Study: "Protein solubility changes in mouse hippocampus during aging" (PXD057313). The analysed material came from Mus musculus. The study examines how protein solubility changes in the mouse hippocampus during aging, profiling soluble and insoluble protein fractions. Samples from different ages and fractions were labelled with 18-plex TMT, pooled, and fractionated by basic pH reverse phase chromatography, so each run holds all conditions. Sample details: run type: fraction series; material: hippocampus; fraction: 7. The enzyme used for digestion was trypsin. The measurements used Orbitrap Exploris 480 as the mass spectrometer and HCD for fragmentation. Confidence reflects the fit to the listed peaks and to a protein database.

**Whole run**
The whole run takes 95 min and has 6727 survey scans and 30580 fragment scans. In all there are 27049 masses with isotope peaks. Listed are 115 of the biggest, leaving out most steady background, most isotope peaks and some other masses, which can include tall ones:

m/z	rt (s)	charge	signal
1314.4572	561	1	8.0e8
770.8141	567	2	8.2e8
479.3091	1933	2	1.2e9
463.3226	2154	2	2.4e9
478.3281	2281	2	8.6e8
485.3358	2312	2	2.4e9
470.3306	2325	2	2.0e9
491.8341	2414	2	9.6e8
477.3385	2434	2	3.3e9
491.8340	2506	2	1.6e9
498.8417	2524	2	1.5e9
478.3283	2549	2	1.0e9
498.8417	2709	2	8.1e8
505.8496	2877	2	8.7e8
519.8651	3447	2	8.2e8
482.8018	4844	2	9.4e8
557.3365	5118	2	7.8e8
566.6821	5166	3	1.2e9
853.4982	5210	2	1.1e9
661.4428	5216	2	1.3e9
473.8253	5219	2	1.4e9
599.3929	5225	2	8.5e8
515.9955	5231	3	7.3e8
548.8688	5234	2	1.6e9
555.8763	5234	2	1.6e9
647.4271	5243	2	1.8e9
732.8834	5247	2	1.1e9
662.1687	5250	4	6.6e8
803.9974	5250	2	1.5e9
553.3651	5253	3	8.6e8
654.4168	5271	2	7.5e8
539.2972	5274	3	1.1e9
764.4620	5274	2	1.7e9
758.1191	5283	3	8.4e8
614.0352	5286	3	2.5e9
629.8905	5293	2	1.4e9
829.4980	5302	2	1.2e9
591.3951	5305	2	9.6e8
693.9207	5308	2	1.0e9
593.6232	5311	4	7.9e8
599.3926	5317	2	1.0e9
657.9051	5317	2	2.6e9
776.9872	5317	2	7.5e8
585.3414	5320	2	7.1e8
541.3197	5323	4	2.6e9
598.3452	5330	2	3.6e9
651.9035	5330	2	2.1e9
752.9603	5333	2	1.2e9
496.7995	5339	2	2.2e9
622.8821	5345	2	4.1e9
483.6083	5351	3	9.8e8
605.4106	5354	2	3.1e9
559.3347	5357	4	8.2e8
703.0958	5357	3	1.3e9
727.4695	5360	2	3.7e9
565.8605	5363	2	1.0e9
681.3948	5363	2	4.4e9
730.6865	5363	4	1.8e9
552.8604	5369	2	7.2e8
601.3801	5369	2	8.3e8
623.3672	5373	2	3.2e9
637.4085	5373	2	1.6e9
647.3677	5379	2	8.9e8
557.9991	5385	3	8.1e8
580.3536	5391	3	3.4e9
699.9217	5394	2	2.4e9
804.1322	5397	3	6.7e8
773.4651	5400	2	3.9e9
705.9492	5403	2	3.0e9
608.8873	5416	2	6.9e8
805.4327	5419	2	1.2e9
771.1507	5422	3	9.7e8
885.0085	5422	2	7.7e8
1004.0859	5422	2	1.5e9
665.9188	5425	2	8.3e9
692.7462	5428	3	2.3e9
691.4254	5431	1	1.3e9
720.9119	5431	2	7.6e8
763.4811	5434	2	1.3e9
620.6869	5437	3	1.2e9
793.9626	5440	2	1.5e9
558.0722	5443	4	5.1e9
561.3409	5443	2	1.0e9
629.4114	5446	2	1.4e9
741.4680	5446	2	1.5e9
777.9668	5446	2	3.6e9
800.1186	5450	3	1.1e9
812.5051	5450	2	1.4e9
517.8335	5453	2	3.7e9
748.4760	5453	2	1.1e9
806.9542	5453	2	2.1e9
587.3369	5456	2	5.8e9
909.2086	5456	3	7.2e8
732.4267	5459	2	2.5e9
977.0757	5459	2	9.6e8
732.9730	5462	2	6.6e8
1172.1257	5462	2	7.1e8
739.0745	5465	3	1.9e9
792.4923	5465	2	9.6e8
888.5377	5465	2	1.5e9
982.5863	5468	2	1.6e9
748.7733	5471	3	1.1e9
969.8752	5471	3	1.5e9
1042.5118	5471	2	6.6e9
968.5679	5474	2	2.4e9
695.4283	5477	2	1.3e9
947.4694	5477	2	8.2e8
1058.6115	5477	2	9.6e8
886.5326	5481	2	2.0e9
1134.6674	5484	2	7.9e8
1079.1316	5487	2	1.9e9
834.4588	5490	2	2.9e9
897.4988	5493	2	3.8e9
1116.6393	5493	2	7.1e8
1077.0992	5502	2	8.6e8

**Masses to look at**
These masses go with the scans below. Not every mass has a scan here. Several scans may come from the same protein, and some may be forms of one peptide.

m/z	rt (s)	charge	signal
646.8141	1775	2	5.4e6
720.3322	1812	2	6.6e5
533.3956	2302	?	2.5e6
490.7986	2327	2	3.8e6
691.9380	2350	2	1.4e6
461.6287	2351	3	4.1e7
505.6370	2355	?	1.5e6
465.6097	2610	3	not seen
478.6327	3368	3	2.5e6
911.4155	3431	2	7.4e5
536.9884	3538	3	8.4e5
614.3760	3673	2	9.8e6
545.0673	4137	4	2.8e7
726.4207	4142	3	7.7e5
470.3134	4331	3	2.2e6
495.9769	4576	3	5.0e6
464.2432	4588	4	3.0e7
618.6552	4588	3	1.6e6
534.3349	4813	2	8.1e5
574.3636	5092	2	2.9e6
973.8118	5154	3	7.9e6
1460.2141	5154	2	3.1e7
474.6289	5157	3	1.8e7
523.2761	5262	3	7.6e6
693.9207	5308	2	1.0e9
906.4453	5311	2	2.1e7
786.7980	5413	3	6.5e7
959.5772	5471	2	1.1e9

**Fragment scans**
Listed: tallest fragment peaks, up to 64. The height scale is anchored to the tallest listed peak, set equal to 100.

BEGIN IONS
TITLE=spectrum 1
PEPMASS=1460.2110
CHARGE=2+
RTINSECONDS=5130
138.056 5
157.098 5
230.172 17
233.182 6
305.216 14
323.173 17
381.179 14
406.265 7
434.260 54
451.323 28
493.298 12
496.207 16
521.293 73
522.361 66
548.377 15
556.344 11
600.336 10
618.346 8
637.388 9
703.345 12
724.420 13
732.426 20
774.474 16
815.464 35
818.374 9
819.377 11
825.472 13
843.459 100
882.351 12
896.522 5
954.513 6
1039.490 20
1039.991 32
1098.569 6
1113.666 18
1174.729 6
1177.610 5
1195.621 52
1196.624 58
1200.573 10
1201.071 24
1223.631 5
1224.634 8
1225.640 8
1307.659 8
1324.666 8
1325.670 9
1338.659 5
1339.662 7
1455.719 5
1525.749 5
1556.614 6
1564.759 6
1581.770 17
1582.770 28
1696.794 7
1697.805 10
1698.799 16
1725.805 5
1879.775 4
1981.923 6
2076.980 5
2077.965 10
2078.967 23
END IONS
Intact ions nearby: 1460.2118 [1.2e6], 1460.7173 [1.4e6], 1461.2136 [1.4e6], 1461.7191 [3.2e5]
Peptide candidates:
- (tmtpro)-ESPPQPPADDGAEEPGSETSDAK(tmtpro) (confidence 99%)
From: Isoform Tau-A of Microtubule-associated protein tau (Mapt, P10637-2) (or a close relative)
Annotated peaks:
cleaved tag	305.22
internal PPQ	323.17
internal PPAD	381.18
a(1)+	406.27
b(1)+	434.26
y(1)+	451.32
a(2)+	493.30
internal PPADD	496.21
b(2)+	521.29
y(2)+	522.36
b(3)-H2O+	600.34
b(3)+	618.35
y(3)+	637.39
y(4)+	724.42
a(5)+	815.46
y(5)+	825.47
b(5)+	843.46
y(6)+	954.51
y(8)+	1098.57
y(9)-H2O+	1177.61
y(9)+	1195.62
y(9)+ iso1	1196.62
b(9)+	1223.63
b(9)+ iso1	1224.63
b(9)+ iso2	1225.64
y(10)+	1324.67
y(10)+ iso1	1325.67
b(10)+	1338.66
b(10)+ iso1	1339.66
y(13)+	1581.77
y(13)+ iso1	1582.77
y(14)+	1696.79
y(14)+ iso1	1697.81
y(14)+ iso2	1698.80
y(18)+	2076.98

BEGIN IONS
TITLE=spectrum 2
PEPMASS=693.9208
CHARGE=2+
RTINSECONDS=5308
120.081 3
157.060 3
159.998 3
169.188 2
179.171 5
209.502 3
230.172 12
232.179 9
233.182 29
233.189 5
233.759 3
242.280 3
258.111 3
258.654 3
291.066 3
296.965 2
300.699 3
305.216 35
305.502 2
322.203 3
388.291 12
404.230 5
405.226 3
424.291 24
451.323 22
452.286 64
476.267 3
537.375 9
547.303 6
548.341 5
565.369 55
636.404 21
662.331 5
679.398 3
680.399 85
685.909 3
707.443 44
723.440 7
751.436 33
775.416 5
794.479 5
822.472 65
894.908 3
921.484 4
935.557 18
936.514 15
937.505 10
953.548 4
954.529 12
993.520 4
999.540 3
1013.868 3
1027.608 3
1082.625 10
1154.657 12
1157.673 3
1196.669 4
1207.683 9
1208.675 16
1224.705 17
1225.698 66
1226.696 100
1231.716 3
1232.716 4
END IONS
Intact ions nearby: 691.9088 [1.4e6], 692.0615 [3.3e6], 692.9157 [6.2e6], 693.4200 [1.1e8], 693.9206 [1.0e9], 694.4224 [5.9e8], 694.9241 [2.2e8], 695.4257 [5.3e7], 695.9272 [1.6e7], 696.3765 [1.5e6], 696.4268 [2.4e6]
Peptide candidates:
- (tmtpro)-FIDAANK(tmtpro) (confidence 98%)
From: Ankyrin repeat and sterile alpha motif domain-containing protein 1B (Anks1b, Q8BIZ1)
Annotated peaks:
imm(F)	120.08
internal DAA	258.11
cleaved tag	305.22
a(1)+	424.29
y(1)+	451.32
b(1)+	452.29
a(2)+	537.38
y(2)-NH3+	548.34
b(2)+	565.37
y(3)+	636.40
b(3)+	680.40
y(4)+	707.44
a(4)+	723.44
b(4)+	751.44
a(5)+	794.48
b(5)+	822.47
y(6)+	935.56
b(6)+	936.51

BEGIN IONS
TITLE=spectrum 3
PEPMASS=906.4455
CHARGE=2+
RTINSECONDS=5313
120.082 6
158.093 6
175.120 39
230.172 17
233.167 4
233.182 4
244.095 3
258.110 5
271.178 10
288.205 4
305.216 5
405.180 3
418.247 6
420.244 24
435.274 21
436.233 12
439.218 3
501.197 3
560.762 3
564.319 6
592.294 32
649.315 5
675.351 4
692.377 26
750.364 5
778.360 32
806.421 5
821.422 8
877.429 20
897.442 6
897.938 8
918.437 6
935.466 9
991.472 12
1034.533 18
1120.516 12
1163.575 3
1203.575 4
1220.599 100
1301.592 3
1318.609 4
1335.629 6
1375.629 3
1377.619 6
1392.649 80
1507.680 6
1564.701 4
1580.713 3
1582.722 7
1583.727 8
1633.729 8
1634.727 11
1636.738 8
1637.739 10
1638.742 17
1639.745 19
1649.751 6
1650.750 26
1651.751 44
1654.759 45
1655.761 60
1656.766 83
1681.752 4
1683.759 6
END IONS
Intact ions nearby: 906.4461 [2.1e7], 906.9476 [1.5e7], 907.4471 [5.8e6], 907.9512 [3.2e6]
Peptide candidates:
- (tmtpro)-DGDGEVNEQEFLR (confidence 99%)
From: Centrin-2 (Cetn2, Q9R1K9)
Annotated peaks:
imm(F)	120.08
y(1)-NH3+	158.09
y(1)+	175.12
internal NE	244.10
internal EQ	258.11
y(2)-NH3+	271.18
y(2)+	288.21
cleaved tag	305.22
internal QEF	405.18
y(3)-NH3+	418.25
b(1)+	420.24
y(3)+	435.27
internal NEQE	501.20
y(4)+	564.32
b(3)+	592.29
b(4)+	649.32
y(5)-NH3+	675.35
y(5)+	692.38
a(5)+	750.36
b(5)+	778.36
y(6)+	821.42
b(6)+	877.43
parent-H2O++	897.44
parent-NH3++	897.94
y(7)-NH3+	918.44
y(7)+	935.47
b(7)+	991.47
y(8)+	1034.53
b(8)+	1120.52
y(9)+	1163.58
y(10)-NH3+	1203.58
y(10)+	1220.60
y(11)-NH3+	1318.61
y(11)+	1335.63
y(12)-NH3+	1375.63
b(10)+	1377.62
y(12)+	1392.65

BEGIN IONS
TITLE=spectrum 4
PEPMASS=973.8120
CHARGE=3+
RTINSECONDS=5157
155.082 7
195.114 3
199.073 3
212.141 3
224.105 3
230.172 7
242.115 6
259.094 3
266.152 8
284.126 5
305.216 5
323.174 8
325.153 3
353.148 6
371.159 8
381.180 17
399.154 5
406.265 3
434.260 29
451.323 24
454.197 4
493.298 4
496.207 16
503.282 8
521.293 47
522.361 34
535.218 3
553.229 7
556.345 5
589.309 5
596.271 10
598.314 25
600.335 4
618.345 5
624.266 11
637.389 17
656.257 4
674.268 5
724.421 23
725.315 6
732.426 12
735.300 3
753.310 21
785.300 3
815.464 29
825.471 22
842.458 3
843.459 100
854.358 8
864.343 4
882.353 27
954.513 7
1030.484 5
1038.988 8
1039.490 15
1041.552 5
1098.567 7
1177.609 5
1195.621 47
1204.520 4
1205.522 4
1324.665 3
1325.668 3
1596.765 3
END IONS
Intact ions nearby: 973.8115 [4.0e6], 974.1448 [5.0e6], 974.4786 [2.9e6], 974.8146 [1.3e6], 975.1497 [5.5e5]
Same neutral mass as scan 1, in a different charge state and at about the same time. The peaks in common include that scan's y(2)+, y(3)+, y(4)+, y(5)+, y(6)+, y(8)+, y(9)+ and y(10)+.
Peptide candidates:
- (tmtpro)-ESPPQPPADDGAEEPGSETSDAK(tmtpro) (confidence 99%)
From: Isoform Tau-A of Microtubule-associated protein tau (Mapt, P10637-2) (or a close relative)
Annotated peaks:
internal PG	155.08
internal PP	195.11
internal PGS-H2O	224.11
internal PGS	242.12
internal EE	259.09
internal PPA	266.15
internal PAD	284.13
cleaved tag	305.22
internal PPQ	323.17
internal EPGS	371.16
internal PPAD	381.18
internal PADD	399.15
a(1)+	406.27
b(1)+	434.26
y(1)+	451.32
a(2)+	493.30
internal PPADD	496.21
b(2)-H2O+	503.28
b(2)+	521.29
y(2)+	522.36
internal PPADDG	553.23
y(9)-H2O++	589.31
y(9)++	598.31
b(3)-H2O+	600.34
b(3)+	618.35
y(3)+	637.39
y(4)+	724.42
a(5)+	815.46
y(5)+	825.47
b(5)+	843.46
y(6)+	954.51
y(18)++	1038.99
y(18)++ iso1	1039.49
y(7)+	1041.55
y(8)+	1098.57
y(9)-H2O+	1177.61
y(9)+	1195.62
y(10)+	1324.67
y(10)+ iso1	1325.67

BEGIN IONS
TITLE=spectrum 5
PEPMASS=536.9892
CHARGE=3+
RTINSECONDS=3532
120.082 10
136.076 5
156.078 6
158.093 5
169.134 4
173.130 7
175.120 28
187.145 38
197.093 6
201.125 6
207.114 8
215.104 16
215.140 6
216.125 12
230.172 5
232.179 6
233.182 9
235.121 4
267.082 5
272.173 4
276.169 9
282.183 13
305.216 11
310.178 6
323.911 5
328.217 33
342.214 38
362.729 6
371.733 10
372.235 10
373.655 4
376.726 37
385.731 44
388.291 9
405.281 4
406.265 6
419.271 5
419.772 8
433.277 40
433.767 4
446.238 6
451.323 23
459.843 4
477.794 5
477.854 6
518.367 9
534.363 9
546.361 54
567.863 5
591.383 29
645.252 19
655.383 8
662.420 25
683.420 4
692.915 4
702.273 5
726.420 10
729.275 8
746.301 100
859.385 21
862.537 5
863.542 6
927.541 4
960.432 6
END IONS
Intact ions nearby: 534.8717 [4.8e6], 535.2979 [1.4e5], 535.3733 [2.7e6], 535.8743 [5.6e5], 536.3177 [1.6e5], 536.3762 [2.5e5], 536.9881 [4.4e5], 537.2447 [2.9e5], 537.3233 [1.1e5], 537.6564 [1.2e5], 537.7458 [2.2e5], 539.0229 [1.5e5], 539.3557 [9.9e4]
Peptide candidates:
- (tmtpro)-QLHSLAGM(ox)K(tmtpro) (confidence 98%)
From: Zinc finger protein 512 (Znf512, Q69Z99)
Annotated peaks:
cleaved tag	305.22
b(3)++	342.21
b(4)-H2O++	376.73
b(4)++	385.73
a(1)+	405.28
b(1)+	433.28
y(1)+	451.32
b(6)++	477.79
a(2)+	518.37
y(2)-CH4SO+	534.36
b(2)+	546.36
y(3)-CH4SO+	591.38
y(3)+	655.38
y(4)-CH4SO+	662.42
b(3)+	683.42
y(4)+	726.42
y(6)-CH4SO+	862.54

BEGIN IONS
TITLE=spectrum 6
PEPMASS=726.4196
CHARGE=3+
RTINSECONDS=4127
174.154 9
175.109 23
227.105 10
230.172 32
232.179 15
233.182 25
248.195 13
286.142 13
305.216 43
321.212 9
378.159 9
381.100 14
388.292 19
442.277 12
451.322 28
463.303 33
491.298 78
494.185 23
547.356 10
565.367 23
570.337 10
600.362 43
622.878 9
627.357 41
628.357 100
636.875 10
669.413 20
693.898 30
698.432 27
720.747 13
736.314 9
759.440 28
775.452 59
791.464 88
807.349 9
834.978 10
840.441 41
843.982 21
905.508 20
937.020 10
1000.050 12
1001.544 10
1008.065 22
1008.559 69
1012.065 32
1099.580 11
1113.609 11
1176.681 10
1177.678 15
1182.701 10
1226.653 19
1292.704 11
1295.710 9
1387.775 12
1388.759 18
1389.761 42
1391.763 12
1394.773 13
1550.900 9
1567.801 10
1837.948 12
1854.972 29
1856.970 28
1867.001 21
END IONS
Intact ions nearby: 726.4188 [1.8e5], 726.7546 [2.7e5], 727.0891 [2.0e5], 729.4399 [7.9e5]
Peptide candidates:
- (tmtpro)-WHPDK(tmtpro)NPENK(tmtpro) (confidence 99%)
From: DnaJ homolog subfamily B member 6 (Dnajb6, O54946) (or a close relative)
Annotated peaks:
internal PE	227.11
cleaved tag	305.22
y(1)+	451.32
a(1)+	463.30
b(1)+	491.30
y(2)-H2O+	547.36
y(2)+	565.37
a(2)+	600.36
b(2)+	628.36
b(5)++	636.88
y(6)++	669.41
b(6)++	693.90
parent-NH3+++	720.75
internal PDK(tmtpro)N	759.44
y(8)++	775.45
y(4)+	791.46
y(9)-H2O++	834.98
b(4)+	840.44
y(9)++	843.98
y(5)+	905.51

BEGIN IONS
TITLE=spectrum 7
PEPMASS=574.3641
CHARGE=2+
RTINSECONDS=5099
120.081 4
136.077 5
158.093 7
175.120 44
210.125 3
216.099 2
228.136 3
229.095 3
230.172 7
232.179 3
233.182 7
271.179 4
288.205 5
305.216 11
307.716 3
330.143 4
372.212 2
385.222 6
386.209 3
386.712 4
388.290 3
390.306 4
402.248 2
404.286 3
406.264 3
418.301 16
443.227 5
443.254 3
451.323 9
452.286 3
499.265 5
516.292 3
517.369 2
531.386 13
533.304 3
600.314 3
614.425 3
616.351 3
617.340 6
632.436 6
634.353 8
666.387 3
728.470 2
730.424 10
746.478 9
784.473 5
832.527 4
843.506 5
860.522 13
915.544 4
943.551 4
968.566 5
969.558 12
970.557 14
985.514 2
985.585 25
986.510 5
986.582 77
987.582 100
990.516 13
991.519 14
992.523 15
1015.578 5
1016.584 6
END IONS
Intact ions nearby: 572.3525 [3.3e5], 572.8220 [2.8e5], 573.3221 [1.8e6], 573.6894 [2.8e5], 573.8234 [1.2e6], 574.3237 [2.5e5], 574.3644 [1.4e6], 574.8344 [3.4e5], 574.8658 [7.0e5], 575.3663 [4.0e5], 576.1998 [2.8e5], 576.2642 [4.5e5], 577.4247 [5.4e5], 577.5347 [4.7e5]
Peptide candidates:
- (tmtpro)-LLTNNIR (confidence 80%)
- (tmtpro)-LITNNLR (confidence 20%)
Mass alone cannot separate the I and L versions.
From: Elongin-A (Eloa, Q8CB77) (or a close relative)
Annotated peaks (top candidate):
y(1)-NH3+	158.09
y(1)+	175.12
y(2)-NH3+	271.18
y(2)+	288.21
cleaved tag	305.22
internal TNN	330.14
y(3)-NH3+	385.22
a(1)+	390.31
y(3)+	402.25
b(1)+	418.30
internal LTNN	443.23
y(4)-NH3+	499.27
y(4)+	516.29
b(2)+	531.39
y(5)-NH3+	600.31
b(3)-H2O+	614.43
y(5)+	617.34
b(3)+	632.44
b(4)-H2O+	728.47
y(6)+	730.42
b(4)+	746.48
a(5)+	832.53
b(5)+	860.52

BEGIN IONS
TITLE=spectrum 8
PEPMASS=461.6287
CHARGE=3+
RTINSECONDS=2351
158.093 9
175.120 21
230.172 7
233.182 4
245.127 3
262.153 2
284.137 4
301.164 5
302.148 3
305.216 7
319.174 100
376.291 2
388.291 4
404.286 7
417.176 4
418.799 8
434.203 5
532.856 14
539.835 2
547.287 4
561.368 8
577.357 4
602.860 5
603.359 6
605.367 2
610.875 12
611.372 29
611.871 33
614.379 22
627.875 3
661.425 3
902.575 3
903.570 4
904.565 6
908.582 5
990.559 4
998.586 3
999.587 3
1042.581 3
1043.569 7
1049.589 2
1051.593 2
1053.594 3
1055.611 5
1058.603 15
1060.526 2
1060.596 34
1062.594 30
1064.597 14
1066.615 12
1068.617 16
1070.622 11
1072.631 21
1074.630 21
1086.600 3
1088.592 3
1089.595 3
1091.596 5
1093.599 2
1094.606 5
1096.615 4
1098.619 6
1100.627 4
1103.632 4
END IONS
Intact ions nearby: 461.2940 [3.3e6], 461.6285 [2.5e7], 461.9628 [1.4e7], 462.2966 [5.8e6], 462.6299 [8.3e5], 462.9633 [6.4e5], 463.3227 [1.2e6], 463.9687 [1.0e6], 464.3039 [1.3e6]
Peptide candidates:
- (tmtpro)-VK(tmtpro)LDGSR (confidence 99%)
From: Small ribosomal subunit protein eS7 (Rps7, P62082)
Annotated peaks:
y(1)-NH3+	158.09
y(1)+	175.12
y(2)-NH3+	245.13
y(2)+	262.15
y(3)-H2O+	301.16
y(3)-NH3+	302.15
cleaved tag	305.22
y(3)+	319.17
a(1)+	376.29
b(1)+	404.29
y(4)-NH3+	417.18
b(2)++	418.80
y(4)+	434.20
b(4)++	532.86
y(5)+	547.29
b(5)++	561.37
internal K(tmtpro)LD	661.43

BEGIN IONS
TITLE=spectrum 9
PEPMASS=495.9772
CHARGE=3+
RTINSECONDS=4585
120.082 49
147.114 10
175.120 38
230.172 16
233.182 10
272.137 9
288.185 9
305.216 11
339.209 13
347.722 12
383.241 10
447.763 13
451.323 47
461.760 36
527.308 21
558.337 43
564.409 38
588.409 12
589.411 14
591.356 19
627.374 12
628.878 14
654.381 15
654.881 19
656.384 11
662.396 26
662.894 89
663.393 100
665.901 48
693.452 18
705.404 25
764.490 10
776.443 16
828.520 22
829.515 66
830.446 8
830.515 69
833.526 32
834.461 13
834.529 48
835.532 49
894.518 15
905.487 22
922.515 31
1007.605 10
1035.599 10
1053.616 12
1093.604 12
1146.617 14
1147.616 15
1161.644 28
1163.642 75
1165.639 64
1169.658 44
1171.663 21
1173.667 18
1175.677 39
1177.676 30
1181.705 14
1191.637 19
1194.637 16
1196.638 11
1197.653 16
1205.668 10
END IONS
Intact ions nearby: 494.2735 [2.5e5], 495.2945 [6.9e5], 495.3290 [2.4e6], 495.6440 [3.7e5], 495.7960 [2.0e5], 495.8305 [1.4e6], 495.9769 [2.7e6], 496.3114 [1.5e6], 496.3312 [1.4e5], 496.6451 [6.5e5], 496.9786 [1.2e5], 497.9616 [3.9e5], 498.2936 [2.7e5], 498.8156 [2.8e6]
Peptide candidates:
- (tmtpro)-RNFAELK(tmtpro) (confidence 99%)
From: Large ribosomal subunit protein uL30 (Rpl7, P14148)
Annotated peaks:
imm(F)	120.08
b(2)++	288.19
cleaved tag	305.22
y(1)+	451.32
b(5)++	461.76
b(2)-NH3+	558.34
y(2)+	564.41
y(3)+	693.45
b(3)-NH3+	705.40
y(4)+	764.49
b(4)-NH3+	776.44
a(5)+	894.52
b(5)-NH3+	905.49
b(5)+	922.52
a(6)+	1007.61
b(6)+	1035.60

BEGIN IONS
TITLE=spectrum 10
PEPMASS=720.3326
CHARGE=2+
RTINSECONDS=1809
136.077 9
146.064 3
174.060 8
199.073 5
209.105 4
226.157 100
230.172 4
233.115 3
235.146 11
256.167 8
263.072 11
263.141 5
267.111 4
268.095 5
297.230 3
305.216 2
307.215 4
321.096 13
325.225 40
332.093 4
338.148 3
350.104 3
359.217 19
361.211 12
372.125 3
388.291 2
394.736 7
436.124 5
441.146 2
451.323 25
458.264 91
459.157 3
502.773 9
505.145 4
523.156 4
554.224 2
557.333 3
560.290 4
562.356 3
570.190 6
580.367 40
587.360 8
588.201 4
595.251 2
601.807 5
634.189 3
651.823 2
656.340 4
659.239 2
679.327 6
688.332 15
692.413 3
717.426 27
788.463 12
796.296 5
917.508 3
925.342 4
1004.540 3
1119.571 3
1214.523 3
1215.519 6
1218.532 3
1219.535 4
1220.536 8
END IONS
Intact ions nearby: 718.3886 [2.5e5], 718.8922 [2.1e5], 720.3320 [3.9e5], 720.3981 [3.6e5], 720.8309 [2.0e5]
Peptide candidates:
- (ac)-MM(ox)DSEAHEK(tmtpro) (confidence 95%)
From: Mitochondrial nicotinamide adenine dinucleotide transporter SLC25A51 (Slc25a51, Q5HZI9)
Annotated peaks:
a(1)+	146.06
b(1)+	174.06
cleaved tag	305.22
b(2)+	321.10
internal M(ox)DS-H2O	332.09
internal EAH	338.15
internal M(ox)DS	350.10
b(3)-CH4SO+	372.13
y(4)++	394.74
b(3)+	436.12
y(1)+	451.32
b(4)-CH4SO+	459.16
y(6)++	502.77
b(4)-H2O+	505.15
b(4)+	523.16
y(7)++	560.29
y(2)-H2O+	562.36
y(2)+	580.37
b(5)-CH4SO+	588.20
b(5)-H2O+	634.19
b(6)-CH4SO+	659.24
parent-CH4SO++	688.33
y(3)+	717.43
y(4)+	788.46
b(7)-CH4SO+	796.30
y(5)+	917.51
b(8)-CH4SO+	925.34
y(6)+	1004.54
y(7)+	1119.57

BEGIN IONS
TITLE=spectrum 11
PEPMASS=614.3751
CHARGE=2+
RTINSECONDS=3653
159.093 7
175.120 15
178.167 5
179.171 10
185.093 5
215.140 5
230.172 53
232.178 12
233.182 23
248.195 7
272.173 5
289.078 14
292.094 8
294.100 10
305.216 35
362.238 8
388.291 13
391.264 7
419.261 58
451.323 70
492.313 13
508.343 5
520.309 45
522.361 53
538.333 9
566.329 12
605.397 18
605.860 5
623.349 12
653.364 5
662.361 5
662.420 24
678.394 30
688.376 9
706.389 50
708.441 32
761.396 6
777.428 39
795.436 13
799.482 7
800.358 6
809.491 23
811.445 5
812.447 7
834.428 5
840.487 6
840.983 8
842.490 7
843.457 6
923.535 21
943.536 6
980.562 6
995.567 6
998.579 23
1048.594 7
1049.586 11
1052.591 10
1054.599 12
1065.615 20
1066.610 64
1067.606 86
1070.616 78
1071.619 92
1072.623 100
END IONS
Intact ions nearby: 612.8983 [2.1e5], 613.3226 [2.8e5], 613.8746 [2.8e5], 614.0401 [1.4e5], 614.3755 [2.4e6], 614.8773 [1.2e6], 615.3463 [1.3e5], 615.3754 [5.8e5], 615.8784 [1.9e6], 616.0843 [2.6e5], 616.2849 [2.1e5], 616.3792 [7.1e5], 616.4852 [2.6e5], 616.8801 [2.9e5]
Peptide candidates:
- (tmtpro)-GGFGPGK(tmtpro) (confidence 99%)
From: RNA-binding protein FUS (Fus, P56959)
Annotated peaks:
cleaved tag	305.22
b(1)+	362.24
a(2)+	391.26
b(2)+	419.26
y(1)+	451.32
y(2)+	508.34
a(3)+	538.33
b(3)+	566.33
y(3)+	605.40
parent-NH3++	605.86
b(4)+	623.35
y(4)+	662.42
b(6)+	777.43
y(5)+	809.49

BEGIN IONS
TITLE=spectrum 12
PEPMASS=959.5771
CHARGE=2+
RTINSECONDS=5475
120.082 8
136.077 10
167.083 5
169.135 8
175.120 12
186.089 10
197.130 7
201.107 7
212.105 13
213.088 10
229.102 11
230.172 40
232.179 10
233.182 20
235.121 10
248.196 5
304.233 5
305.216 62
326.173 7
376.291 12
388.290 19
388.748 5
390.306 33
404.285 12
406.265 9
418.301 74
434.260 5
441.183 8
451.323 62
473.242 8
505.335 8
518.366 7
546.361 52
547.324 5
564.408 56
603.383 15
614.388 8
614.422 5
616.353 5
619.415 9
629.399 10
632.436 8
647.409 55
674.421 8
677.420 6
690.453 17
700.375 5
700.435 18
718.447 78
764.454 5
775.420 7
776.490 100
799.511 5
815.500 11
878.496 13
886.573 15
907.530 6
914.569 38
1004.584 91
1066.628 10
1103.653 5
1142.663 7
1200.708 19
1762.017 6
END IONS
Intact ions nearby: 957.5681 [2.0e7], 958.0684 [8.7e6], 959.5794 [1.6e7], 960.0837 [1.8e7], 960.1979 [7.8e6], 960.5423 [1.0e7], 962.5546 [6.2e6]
Peptide candidates:
- (tmtpro)-LQTAPVPMPDLK(tmtpro) (confidence 99%)
From: Isoform Tau-A of Microtubule-associated protein tau (Mapt, P10637-2) (or a close relative)
Annotated peaks:
internal PV-CO	169.14
internal PV	197.13
internal PM-CO	201.11
internal PD	213.09
internal PM	229.10
cleaved tag	305.22
internal PDL	326.17
a(1)+	390.31
b(1)+	418.30
internal PMPD	441.18
y(1)+	451.32
a(2)+	518.37
b(2)+	546.36
y(2)+	564.41
a(3)+	619.42
b(3)-H2O+	629.40
b(3)+	647.41
a(4)+	690.45
b(4)-H2O+	700.44
b(4)+	718.45
y(4)+	776.49
b(5)+	815.50
a(6)+	886.57
y(5)+	907.53
b(6)+	914.57
y(6)+	1004.58
y(7)+	1103.65
b(8)+	1142.66
y(8)+	1200.71

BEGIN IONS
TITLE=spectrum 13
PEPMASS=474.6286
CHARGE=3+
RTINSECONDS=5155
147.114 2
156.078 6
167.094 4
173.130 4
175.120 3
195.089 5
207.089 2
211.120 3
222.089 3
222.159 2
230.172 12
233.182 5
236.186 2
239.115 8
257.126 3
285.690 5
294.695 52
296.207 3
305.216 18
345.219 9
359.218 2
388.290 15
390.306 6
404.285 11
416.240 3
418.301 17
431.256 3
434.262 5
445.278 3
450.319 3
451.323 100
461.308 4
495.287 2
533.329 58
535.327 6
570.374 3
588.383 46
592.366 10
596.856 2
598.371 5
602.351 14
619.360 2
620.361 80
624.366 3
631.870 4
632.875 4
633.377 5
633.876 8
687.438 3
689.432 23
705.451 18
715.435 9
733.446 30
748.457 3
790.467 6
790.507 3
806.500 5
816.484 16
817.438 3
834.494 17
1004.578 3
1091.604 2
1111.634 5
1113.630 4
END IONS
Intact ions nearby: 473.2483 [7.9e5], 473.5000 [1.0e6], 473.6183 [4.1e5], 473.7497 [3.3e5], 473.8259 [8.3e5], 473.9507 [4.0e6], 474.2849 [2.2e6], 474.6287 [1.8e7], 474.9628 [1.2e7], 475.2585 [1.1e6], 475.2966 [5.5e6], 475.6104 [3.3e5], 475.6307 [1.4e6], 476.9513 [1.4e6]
Peptide candidates:
- (tmtpro)-LDSLTHK(tmtpro) (confidence 99%)
From: Chloride channel CLIC-like protein 1 (Clcc1, Q99LI2)
Annotated peaks:
internal TH-CO	211.12
internal TH	239.12
y(2)++	294.70
cleaved tag	305.22
y(3)++	345.22
a(1)+	390.31
b(1)+	418.30
y(5)++	445.28
y(1)+	451.32
b(2)+	533.33
y(2)-H2O+	570.37
y(2)+	588.38
a(3)+	592.37
b(3)-H2O+	602.35
b(3)+	620.36
y(3)+	689.43
a(4)+	705.45
b(4)-H2O+	715.44
b(4)+	733.45
a(5)+	806.50
b(5)-H2O+	816.48
b(5)+	834.49
y(6)+	1004.58

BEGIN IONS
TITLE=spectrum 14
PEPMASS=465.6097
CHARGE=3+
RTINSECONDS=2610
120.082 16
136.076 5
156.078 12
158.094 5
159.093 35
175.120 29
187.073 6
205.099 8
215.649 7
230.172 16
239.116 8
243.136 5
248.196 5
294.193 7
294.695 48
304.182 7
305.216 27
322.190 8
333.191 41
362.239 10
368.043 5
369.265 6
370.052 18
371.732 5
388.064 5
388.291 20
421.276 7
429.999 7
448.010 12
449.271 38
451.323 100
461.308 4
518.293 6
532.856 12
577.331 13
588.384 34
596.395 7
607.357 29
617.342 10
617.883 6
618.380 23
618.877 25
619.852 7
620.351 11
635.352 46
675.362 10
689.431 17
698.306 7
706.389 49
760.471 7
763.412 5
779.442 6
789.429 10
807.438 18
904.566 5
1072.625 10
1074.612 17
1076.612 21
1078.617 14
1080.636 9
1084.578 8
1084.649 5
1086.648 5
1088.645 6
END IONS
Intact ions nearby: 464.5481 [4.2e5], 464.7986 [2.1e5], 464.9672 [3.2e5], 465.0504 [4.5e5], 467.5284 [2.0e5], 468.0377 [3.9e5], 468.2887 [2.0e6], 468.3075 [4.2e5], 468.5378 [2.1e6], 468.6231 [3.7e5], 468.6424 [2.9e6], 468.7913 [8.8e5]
Peptide candidates:
- (tmtpro)-GSWATHK(tmtpro) (confidence 99%)
From: Methionine aminopeptidase 1 (Metap1, Q8BP48)
Annotated peaks:
imm(W)	159.09
internal TH	239.12
y(2)++	294.70
cleaved tag	305.22
b(1)+	362.24
y(4)-H2O++	371.73
a(2)+	421.28
b(2)+	449.27
y(1)+	451.32
y(2)+	588.38
a(3)+	607.36
b(3)-H2O+	617.34
b(3)+	635.35
y(3)+	689.43
b(4)+	706.39
y(4)+	760.47
a(5)+	779.44
b(5)-H2O+	789.43
b(5)+	807.44

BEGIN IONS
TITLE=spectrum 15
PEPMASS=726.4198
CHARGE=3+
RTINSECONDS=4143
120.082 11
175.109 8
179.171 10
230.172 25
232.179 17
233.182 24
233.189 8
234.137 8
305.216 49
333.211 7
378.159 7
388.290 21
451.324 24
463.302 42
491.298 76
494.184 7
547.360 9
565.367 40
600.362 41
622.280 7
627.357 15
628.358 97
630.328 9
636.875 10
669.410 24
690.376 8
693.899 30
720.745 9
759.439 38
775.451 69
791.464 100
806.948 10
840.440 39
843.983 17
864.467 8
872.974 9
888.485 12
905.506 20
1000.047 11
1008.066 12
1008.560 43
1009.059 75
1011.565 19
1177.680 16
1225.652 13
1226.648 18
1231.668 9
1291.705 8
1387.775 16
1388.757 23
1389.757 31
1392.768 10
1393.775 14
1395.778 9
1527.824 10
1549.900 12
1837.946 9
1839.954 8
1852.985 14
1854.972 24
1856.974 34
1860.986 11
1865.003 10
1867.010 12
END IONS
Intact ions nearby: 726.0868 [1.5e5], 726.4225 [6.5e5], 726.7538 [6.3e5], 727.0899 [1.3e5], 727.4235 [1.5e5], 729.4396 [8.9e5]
Same precursor as scan 6 and at about the same time. Shared peaks include that scan's b(6)++, y(1)+, y(2)+, y(4)+, y(5)+, y(6)++, y(8)++ and y(9)++.
Peptide candidates:
- (tmtpro)-WHPDK(tmtpro)NPENK(tmtpro) (confidence 99%)
From: DnaJ homolog subfamily B member 6 (Dnajb6, O54946) (or a close relative)
Annotated peaks:
cleaved tag	305.22
y(1)+	451.32
a(1)+	463.30
b(1)+	491.30
y(2)-H2O+	547.36
y(2)+	565.37
a(2)+	600.36
b(2)+	628.36
b(5)++	636.88
y(6)++	669.41
b(6)++	693.90
parent-NH3+++	720.75
internal PDK(tmtpro)N	759.44
y(8)++	775.45
y(4)+	791.46
b(8)++	806.95
b(4)+	840.44
y(9)++	843.98
y(5)-NH3+	888.49
y(5)+	905.51
y(8)+	1549.90

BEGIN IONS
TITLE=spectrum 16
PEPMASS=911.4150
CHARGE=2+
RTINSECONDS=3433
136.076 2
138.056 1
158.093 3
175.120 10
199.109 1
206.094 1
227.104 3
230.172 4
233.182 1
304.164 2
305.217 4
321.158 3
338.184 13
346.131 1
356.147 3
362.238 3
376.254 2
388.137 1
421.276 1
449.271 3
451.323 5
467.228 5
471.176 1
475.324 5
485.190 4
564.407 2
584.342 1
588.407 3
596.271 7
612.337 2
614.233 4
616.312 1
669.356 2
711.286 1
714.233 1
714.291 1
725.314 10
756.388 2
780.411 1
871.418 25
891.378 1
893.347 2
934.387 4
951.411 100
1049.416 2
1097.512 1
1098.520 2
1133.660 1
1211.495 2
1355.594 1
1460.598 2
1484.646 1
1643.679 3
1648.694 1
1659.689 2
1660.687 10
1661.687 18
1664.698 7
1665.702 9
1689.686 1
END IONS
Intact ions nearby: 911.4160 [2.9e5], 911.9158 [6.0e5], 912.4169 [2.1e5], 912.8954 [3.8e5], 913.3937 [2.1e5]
Peptide candidates:
- (tmtpro)-GSYGSDPEEEEYR (confidence 99%)
From: Tight junction protein 2 (Tjp2, Q9Z0U1)
Annotated peaks:
imm(Y)	136.08
y(1)-NH3+	158.09
y(1)+	175.12
internal PE-CO	199.11
internal PE	227.10
cleaved tag	305.22
y(2)-NH3+	321.16
y(2)+	338.18
internal PEE	356.15
b(1)+	362.24
internal EEE	388.14
a(2)+	421.28
b(2)+	449.27
y(3)+	467.23
internal DPEE	471.18
internal PEEE	485.19
a(3)+	584.34
y(4)+	596.27
b(3)+	612.34
internal PEEEE	614.23
b(4)+	669.36
y(5)+	725.31
b(5)+	756.39
b(6)+	871.42
y(7)-NH3+	934.39
y(7)+	951.41
y(8)-NH3+	1049.42
b(8)+	1097.51
b(8)+ iso1	1098.52
b(10)+	1355.59
y(12)+	1460.60
b(11)+	1484.65

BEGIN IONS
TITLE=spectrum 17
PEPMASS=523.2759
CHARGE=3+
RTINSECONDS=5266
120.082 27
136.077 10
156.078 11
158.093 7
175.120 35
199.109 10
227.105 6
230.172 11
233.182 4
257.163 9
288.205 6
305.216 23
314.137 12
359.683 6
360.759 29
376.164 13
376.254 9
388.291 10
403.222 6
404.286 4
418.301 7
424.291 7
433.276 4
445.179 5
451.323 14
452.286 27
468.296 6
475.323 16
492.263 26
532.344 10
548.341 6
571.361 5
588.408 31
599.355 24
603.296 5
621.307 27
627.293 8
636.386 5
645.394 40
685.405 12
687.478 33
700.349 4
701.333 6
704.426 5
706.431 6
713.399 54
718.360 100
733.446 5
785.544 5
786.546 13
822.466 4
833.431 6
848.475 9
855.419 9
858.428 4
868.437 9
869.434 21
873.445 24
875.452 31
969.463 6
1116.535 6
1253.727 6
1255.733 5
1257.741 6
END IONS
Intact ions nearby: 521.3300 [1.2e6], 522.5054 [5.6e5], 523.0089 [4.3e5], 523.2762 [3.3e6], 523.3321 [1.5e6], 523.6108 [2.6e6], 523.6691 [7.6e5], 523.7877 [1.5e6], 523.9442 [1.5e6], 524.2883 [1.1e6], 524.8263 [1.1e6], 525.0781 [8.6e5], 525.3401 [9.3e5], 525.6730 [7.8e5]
Peptide candidates:
- (tmtpro)-FFNHPESMVR (confidence 99%)
From: Protein CLEC16A (Clec16a, Q80U30)
Annotated peaks:
imm(F)	120.08
y(1)-NH3+	158.09
y(1)+	175.12
internal PE-CO	199.11
internal PE	227.11
y(2)-NH3+	257.16
cleaved tag	305.22
internal PES	314.14
y(6)++	359.68
a(1)+	424.29
internal PESM	445.18
b(1)+	452.29
y(4)+	492.26
a(2)+	571.36
b(2)+	599.36
y(5)-H2O+	603.30
y(5)+	621.31
a(3)+	685.41
y(6)-H2O+	700.35
y(6)-NH3+	701.33
b(3)+	713.40
y(6)+	718.36
b(4)-NH3+	833.43
y(7)+	855.42
y(8)+	969.46
y(9)+	1116.54

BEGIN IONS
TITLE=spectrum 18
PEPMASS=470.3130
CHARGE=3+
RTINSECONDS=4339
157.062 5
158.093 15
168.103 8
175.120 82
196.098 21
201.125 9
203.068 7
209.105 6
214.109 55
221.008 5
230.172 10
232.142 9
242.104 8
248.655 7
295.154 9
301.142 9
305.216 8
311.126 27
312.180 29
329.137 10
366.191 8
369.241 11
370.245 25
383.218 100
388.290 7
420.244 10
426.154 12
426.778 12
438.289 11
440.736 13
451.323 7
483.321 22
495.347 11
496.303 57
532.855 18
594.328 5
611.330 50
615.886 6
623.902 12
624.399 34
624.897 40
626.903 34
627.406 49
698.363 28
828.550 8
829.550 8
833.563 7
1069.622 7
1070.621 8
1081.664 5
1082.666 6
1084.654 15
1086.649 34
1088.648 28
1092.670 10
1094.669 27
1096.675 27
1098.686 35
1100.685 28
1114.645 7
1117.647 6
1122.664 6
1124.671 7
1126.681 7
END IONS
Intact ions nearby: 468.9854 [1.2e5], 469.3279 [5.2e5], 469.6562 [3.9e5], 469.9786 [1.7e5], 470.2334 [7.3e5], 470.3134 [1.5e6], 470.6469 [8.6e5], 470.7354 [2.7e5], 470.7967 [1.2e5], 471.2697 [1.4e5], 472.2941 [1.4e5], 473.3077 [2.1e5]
Peptide candidates:
- (tmtpro)-DK(tmtpro)LVIGR (confidence 90%)
From: Small ribosomal subunit protein bS1m (Mrps28, Q9CY16)
Annotated peaks:
y(1)-NH3+	158.09
y(1)+	175.12
y(2)+	232.14
cleaved tag	305.22
b(1)+	420.24
b(2)++	426.78
b(3)++	483.32
y(6)++	495.35
b(4)++	532.86

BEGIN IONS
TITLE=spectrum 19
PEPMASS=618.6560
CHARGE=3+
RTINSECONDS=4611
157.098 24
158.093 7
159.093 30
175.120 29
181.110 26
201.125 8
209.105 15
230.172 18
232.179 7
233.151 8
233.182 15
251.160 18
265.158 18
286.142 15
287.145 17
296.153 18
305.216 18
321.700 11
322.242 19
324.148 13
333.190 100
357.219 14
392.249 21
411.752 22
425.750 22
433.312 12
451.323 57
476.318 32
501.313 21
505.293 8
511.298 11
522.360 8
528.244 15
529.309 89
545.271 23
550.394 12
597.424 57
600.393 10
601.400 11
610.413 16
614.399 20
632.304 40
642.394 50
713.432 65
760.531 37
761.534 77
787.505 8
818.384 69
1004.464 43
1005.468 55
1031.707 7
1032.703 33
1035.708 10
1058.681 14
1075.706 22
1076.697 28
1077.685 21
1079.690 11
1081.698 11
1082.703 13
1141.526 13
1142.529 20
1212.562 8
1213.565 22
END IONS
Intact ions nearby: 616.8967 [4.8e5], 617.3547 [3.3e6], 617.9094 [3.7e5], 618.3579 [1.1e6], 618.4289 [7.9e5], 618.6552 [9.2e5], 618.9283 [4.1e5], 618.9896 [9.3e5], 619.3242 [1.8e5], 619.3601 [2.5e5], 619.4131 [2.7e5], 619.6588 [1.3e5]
Peptide candidates:
- (tmtpro)-SHIAHWWSPDGTR (confidence 99%)
From: A-type potassium channel modulatory protein DPP6 (Dpp6, Q80VM5)
Annotated peaks:
y(1)-NH3+	158.09
imm(W)	159.09
y(1)+	175.12
internal AH-CO	181.11
internal AH	209.11
b(2)++	265.16
internal HW-CO	296.15
cleaved tag	305.22
b(3)++	321.70
internal HW	324.15
y(3)+	333.19
b(4)++	357.22
b(1)+	392.25
b(5)++	425.75
a(2)+	501.31
b(2)-H2O+	511.30
y(5)-NH3+	528.24
b(2)+	529.31
y(5)+	545.27
a(3)+	614.40
y(6)+	632.30
b(3)+	642.39
b(4)+	713.43
y(7)+	818.38
y(8)+	1004.46
y(9)+	1141.53
y(10)+	1212.56

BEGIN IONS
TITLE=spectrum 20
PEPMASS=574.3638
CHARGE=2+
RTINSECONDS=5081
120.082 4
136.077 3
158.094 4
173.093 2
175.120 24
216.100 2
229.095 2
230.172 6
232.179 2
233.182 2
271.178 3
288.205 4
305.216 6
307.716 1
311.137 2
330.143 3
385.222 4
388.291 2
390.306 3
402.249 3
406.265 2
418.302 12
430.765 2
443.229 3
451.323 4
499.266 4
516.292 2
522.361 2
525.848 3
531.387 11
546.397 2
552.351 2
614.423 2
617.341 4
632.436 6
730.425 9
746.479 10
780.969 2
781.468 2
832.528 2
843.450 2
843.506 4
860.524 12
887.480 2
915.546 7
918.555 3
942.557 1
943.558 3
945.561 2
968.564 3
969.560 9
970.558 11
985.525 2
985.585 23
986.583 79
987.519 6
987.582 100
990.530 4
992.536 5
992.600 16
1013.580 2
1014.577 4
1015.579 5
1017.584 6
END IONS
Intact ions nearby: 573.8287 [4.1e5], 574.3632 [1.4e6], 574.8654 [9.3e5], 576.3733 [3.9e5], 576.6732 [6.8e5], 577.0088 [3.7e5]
Peptide candidates:
- (tmtpro)-LLTNNIR (confidence 80%)
- (tmtpro)-LITNNLR (confidence 20%)
Mass alone cannot separate the I and L versions.
From: Elongin-A (Eloa, Q8CB77) (or a close relative)
Annotated peaks (top candidate):
y(1)-NH3+	158.09
y(1)+	175.12
y(2)-NH3+	271.18
y(2)+	288.21
cleaved tag	305.22
internal TNN	330.14
y(3)-NH3+	385.22
a(1)+	390.31
y(3)+	402.25
b(1)+	418.30
internal LTNN	443.23
y(4)-NH3+	499.27
y(4)+	516.29
b(2)+	531.39
b(3)-H2O+	614.42
y(5)+	617.34
b(3)+	632.44
y(6)+	730.43
b(4)+	746.48
a(5)+	832.53
b(5)+	860.52

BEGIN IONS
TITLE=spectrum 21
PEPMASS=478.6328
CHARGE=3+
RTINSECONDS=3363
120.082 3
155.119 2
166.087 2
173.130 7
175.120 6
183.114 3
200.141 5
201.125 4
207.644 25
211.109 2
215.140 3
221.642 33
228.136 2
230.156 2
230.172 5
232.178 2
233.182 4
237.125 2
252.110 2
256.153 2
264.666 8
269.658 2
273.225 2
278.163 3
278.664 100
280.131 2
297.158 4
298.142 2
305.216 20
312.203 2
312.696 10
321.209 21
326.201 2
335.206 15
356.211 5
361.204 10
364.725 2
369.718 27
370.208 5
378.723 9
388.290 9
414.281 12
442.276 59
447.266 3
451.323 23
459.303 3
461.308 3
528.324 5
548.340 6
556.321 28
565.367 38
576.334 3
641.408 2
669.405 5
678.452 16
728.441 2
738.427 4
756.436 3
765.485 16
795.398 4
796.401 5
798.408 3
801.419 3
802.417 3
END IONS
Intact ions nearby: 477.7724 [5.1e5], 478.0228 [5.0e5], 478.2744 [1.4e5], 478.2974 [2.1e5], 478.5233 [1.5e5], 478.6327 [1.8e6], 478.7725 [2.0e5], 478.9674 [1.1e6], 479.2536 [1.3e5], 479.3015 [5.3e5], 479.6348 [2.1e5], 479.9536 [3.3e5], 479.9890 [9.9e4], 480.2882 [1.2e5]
Peptide candidates:
- (tmtpro)-HNLSLNK(tmtpro) (confidence 99%)
From: Forkhead box protein J2 (Foxj2, Q9ES18) (or a close relative)
Annotated peaks:
internal LS-CO	173.13
internal LS-H2O	183.11
internal NL-CO	200.14
internal LS	201.13
b(1)++	221.64
internal NL	228.14
b(2)-H2O++	269.66
b(2)++	278.66
cleaved tag	305.22
b(3)-H2O++	326.20
b(3)++	335.21
b(4)-H2O++	369.72
b(4)-NH3++	370.21
b(4)++	378.72
a(1)+	414.28
b(1)+	442.28
y(1)+	451.32
a(2)+	528.32
y(2)-NH3+	548.34
b(2)+	556.32
y(2)+	565.37
a(3)+	641.41
b(3)+	669.41
y(3)+	678.45
a(4)+	728.44
b(4)-H2O+	738.43
b(4)+	756.44
y(4)+	765.49

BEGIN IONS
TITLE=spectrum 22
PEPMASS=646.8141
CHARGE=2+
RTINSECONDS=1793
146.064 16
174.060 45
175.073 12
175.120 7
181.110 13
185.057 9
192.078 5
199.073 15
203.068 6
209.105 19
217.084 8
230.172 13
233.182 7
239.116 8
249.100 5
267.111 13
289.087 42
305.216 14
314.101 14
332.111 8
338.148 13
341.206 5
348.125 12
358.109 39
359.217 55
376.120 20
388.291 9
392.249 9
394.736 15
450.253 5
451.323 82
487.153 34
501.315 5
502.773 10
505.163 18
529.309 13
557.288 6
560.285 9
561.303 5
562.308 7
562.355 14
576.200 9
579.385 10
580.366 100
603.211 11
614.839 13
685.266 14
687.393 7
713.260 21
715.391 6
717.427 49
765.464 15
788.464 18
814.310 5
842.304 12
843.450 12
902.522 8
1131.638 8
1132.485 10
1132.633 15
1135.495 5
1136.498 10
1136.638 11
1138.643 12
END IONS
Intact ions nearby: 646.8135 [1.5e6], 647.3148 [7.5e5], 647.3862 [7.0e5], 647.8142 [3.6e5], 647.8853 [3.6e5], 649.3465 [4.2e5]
Against scan 10, this peptide measures about 147.04 Da lighter. Recurring here: that scan's b(1)+, y(1)+, y(2)+, y(3)+, y(4)+, y(4)++, y(6)++ and y(7)++. Moved by the same mass: that scan's b(3)+ to 289.09 (b(2)+ here), b(4)+ to 376.12 (b(3)+ here).
Peptide candidates:
- (ac)-MDSEAHEK(tmtpro) (confidence 99%)
From: Mitochondrial nicotinamide adenine dinucleotide transporter SLC25A51 (Slc25a51, Q5HZI9)
Annotated peaks:
a(1)+	146.06
b(1)+	174.06
internal DS-CO	175.07
internal AH-CO	181.11
internal DS-H2O	185.06
internal SE-H2O	199.07
internal DS	203.07
internal AH	209.11
internal SE	217.08
internal HE-CO	239.12
internal HE-H2O	249.10
internal HE	267.11
b(2)+	289.09
cleaved tag	305.22
internal DSE-H2O	314.10
internal DSE	332.11
internal EAH	338.15
a(3)+	348.13
b(3)-H2O+	358.11
b(3)+	376.12
y(4)++	394.74
y(5)-H2O++	450.25
y(1)+	451.32
b(4)-H2O+	487.15
y(6)++	502.77
b(4)+	505.16
y(7)++	560.29
y(2)-H2O+	562.36
b(5)+	576.20
y(2)+	580.37
a(6)+	685.27
b(6)+	713.26
y(3)+	717.43
y(4)+	788.46
a(7)+	814.31
b(7)+	842.30

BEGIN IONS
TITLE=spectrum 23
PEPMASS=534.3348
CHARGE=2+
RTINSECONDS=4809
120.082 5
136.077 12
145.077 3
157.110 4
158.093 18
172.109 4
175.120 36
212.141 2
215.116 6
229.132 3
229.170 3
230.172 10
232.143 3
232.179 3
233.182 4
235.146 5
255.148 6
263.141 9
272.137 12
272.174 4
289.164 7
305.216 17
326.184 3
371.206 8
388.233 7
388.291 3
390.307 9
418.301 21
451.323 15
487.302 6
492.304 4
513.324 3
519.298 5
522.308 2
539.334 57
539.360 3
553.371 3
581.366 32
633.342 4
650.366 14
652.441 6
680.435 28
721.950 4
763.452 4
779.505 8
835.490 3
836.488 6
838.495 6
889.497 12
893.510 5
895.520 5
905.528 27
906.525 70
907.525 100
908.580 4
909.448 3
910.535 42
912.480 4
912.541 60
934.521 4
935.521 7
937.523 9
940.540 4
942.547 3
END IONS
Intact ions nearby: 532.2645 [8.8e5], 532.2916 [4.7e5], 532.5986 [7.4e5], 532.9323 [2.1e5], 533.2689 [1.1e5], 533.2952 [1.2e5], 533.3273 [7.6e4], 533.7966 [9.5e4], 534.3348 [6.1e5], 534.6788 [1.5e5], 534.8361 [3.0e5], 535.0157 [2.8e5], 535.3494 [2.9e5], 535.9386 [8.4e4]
Peptide candidates:
- (tmtpro)-LYVVGGR (confidence 50%)
- (tmtpro)-IYVVGGR (confidence 50%)
Mass alone cannot separate the I and L versions.
From: Kelch-like protein 40 (Klhl40, Q9D783)
Annotated peaks (top candidate):
imm(Y)	136.08
y(1)-H2O+	157.11
y(1)-NH3+	158.09
y(1)+	175.12
y(2)-NH3+	215.12
y(2)+	232.14
y(3)-NH3+	272.14
y(3)+	289.16
cleaved tag	305.22
y(4)-NH3+	371.21
y(4)+	388.23
a(1)+	390.31
b(1)+	418.30
y(5)+	487.30
a(2)+	553.37
b(2)+	581.37
y(6)-NH3+	633.34
y(6)+	650.37
a(3)+	652.44
b(3)+	680.44
b(4)+	779.51

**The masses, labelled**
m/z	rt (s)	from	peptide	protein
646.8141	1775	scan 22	(ac)-MDSEAHEK(tmtpro)	Slc25a51
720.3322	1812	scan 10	(ac)-MM(ox)DSEAHEK(tmtpro)	Slc25a51
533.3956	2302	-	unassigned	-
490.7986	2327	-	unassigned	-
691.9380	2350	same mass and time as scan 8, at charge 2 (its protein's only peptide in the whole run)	(tmtpro)-VK(tmtpro)LDGSR	Rps7 (rests on one peptide)
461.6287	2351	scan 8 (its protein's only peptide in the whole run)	(tmtpro)-VK(tmtpro)LDGSR	Rps7 (rests on one peptide)
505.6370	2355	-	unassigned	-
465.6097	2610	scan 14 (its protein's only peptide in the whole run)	(tmtpro)-GSWATHK(tmtpro)	Metap1 (rests on one peptide)
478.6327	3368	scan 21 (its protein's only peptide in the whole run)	(tmtpro)-HNLSLNK(tmtpro)	Foxj2 (or a close relative) (rests on one peptide)
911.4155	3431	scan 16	(tmtpro)-GSYGSDPEEEEYR	Tjp2
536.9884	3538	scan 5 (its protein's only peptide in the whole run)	(tmtpro)-QLHSLAGM(ox)K(tmtpro)	Znf512 (rests on one peptide)
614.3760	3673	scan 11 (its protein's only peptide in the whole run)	(tmtpro)-GGFGPGK(tmtpro)	Fus (rests on one peptide)
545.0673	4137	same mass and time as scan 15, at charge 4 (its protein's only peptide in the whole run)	(tmtpro)-WHPDK(tmtpro)NPENK(tmtpro)	Dnajb6 (or a close relative) (rests on one peptide)
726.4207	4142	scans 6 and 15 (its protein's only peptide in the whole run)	(tmtpro)-WHPDK(tmtpro)NPENK(tmtpro)	Dnajb6 (or a close relative) (rests on one peptide)
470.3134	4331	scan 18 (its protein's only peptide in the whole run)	(tmtpro)-DK(tmtpro)LVIGR	Mrps28 (rests on one peptide)
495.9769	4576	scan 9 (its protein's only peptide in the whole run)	(tmtpro)-RNFAELK(tmtpro)	Rpl7 (rests on one peptide)
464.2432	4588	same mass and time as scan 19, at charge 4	(tmtpro)-SHIAHWWSPDGTR	Dpp6
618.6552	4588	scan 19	(tmtpro)-SHIAHWWSPDGTR	Dpp6
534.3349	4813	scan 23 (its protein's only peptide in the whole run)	(tmtpro)-LYVVGGR (I or L uncertain)	Klhl40 (rests on one peptide)
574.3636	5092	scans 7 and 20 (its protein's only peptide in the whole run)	(tmtpro)-LLTNNIR (I or L uncertain)	Eloa (or a close relative) (rests on one peptide)
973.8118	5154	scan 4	(tmtpro)-ESPPQPPADDGAEEPGSETSDAK(tmtpro)	Mapt (or a close relative)
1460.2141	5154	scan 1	(tmtpro)-ESPPQPPADDGAEEPGSETSDAK(tmtpro)	Mapt (or a close relative)
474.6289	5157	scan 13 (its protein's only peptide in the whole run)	(tmtpro)-LDSLTHK(tmtpro)	Clcc1 (rests on one peptide)
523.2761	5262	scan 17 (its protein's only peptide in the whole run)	(tmtpro)-FFNHPESMVR	Clec16a (rests on one peptide)
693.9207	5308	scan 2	(tmtpro)-FIDAANK(tmtpro)	Anks1b
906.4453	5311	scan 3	(tmtpro)-DGDGEVNEQEFLR	Cetn2
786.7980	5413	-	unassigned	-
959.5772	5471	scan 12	(tmtpro)-LQTAPVPMPDLK(tmtpro)	Mapt (or a close relative)

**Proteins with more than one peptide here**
- Scans 1, 4 and 12: 2 peptides of Isoform Tau-A of Microtubule-associated protein tau (Mapt, P10637-2). These scans cover residues 34-56 and 232-243 of its 430 residues. Each could also come from a close relative.
- Scans 10 and 22: 2 peptides of Mitochondrial nicotinamide adenine dinucleotide transporter SLC25A51 (Slc25a51, Q5HZI9). These scans cover residues 1-9 of its 298 residues.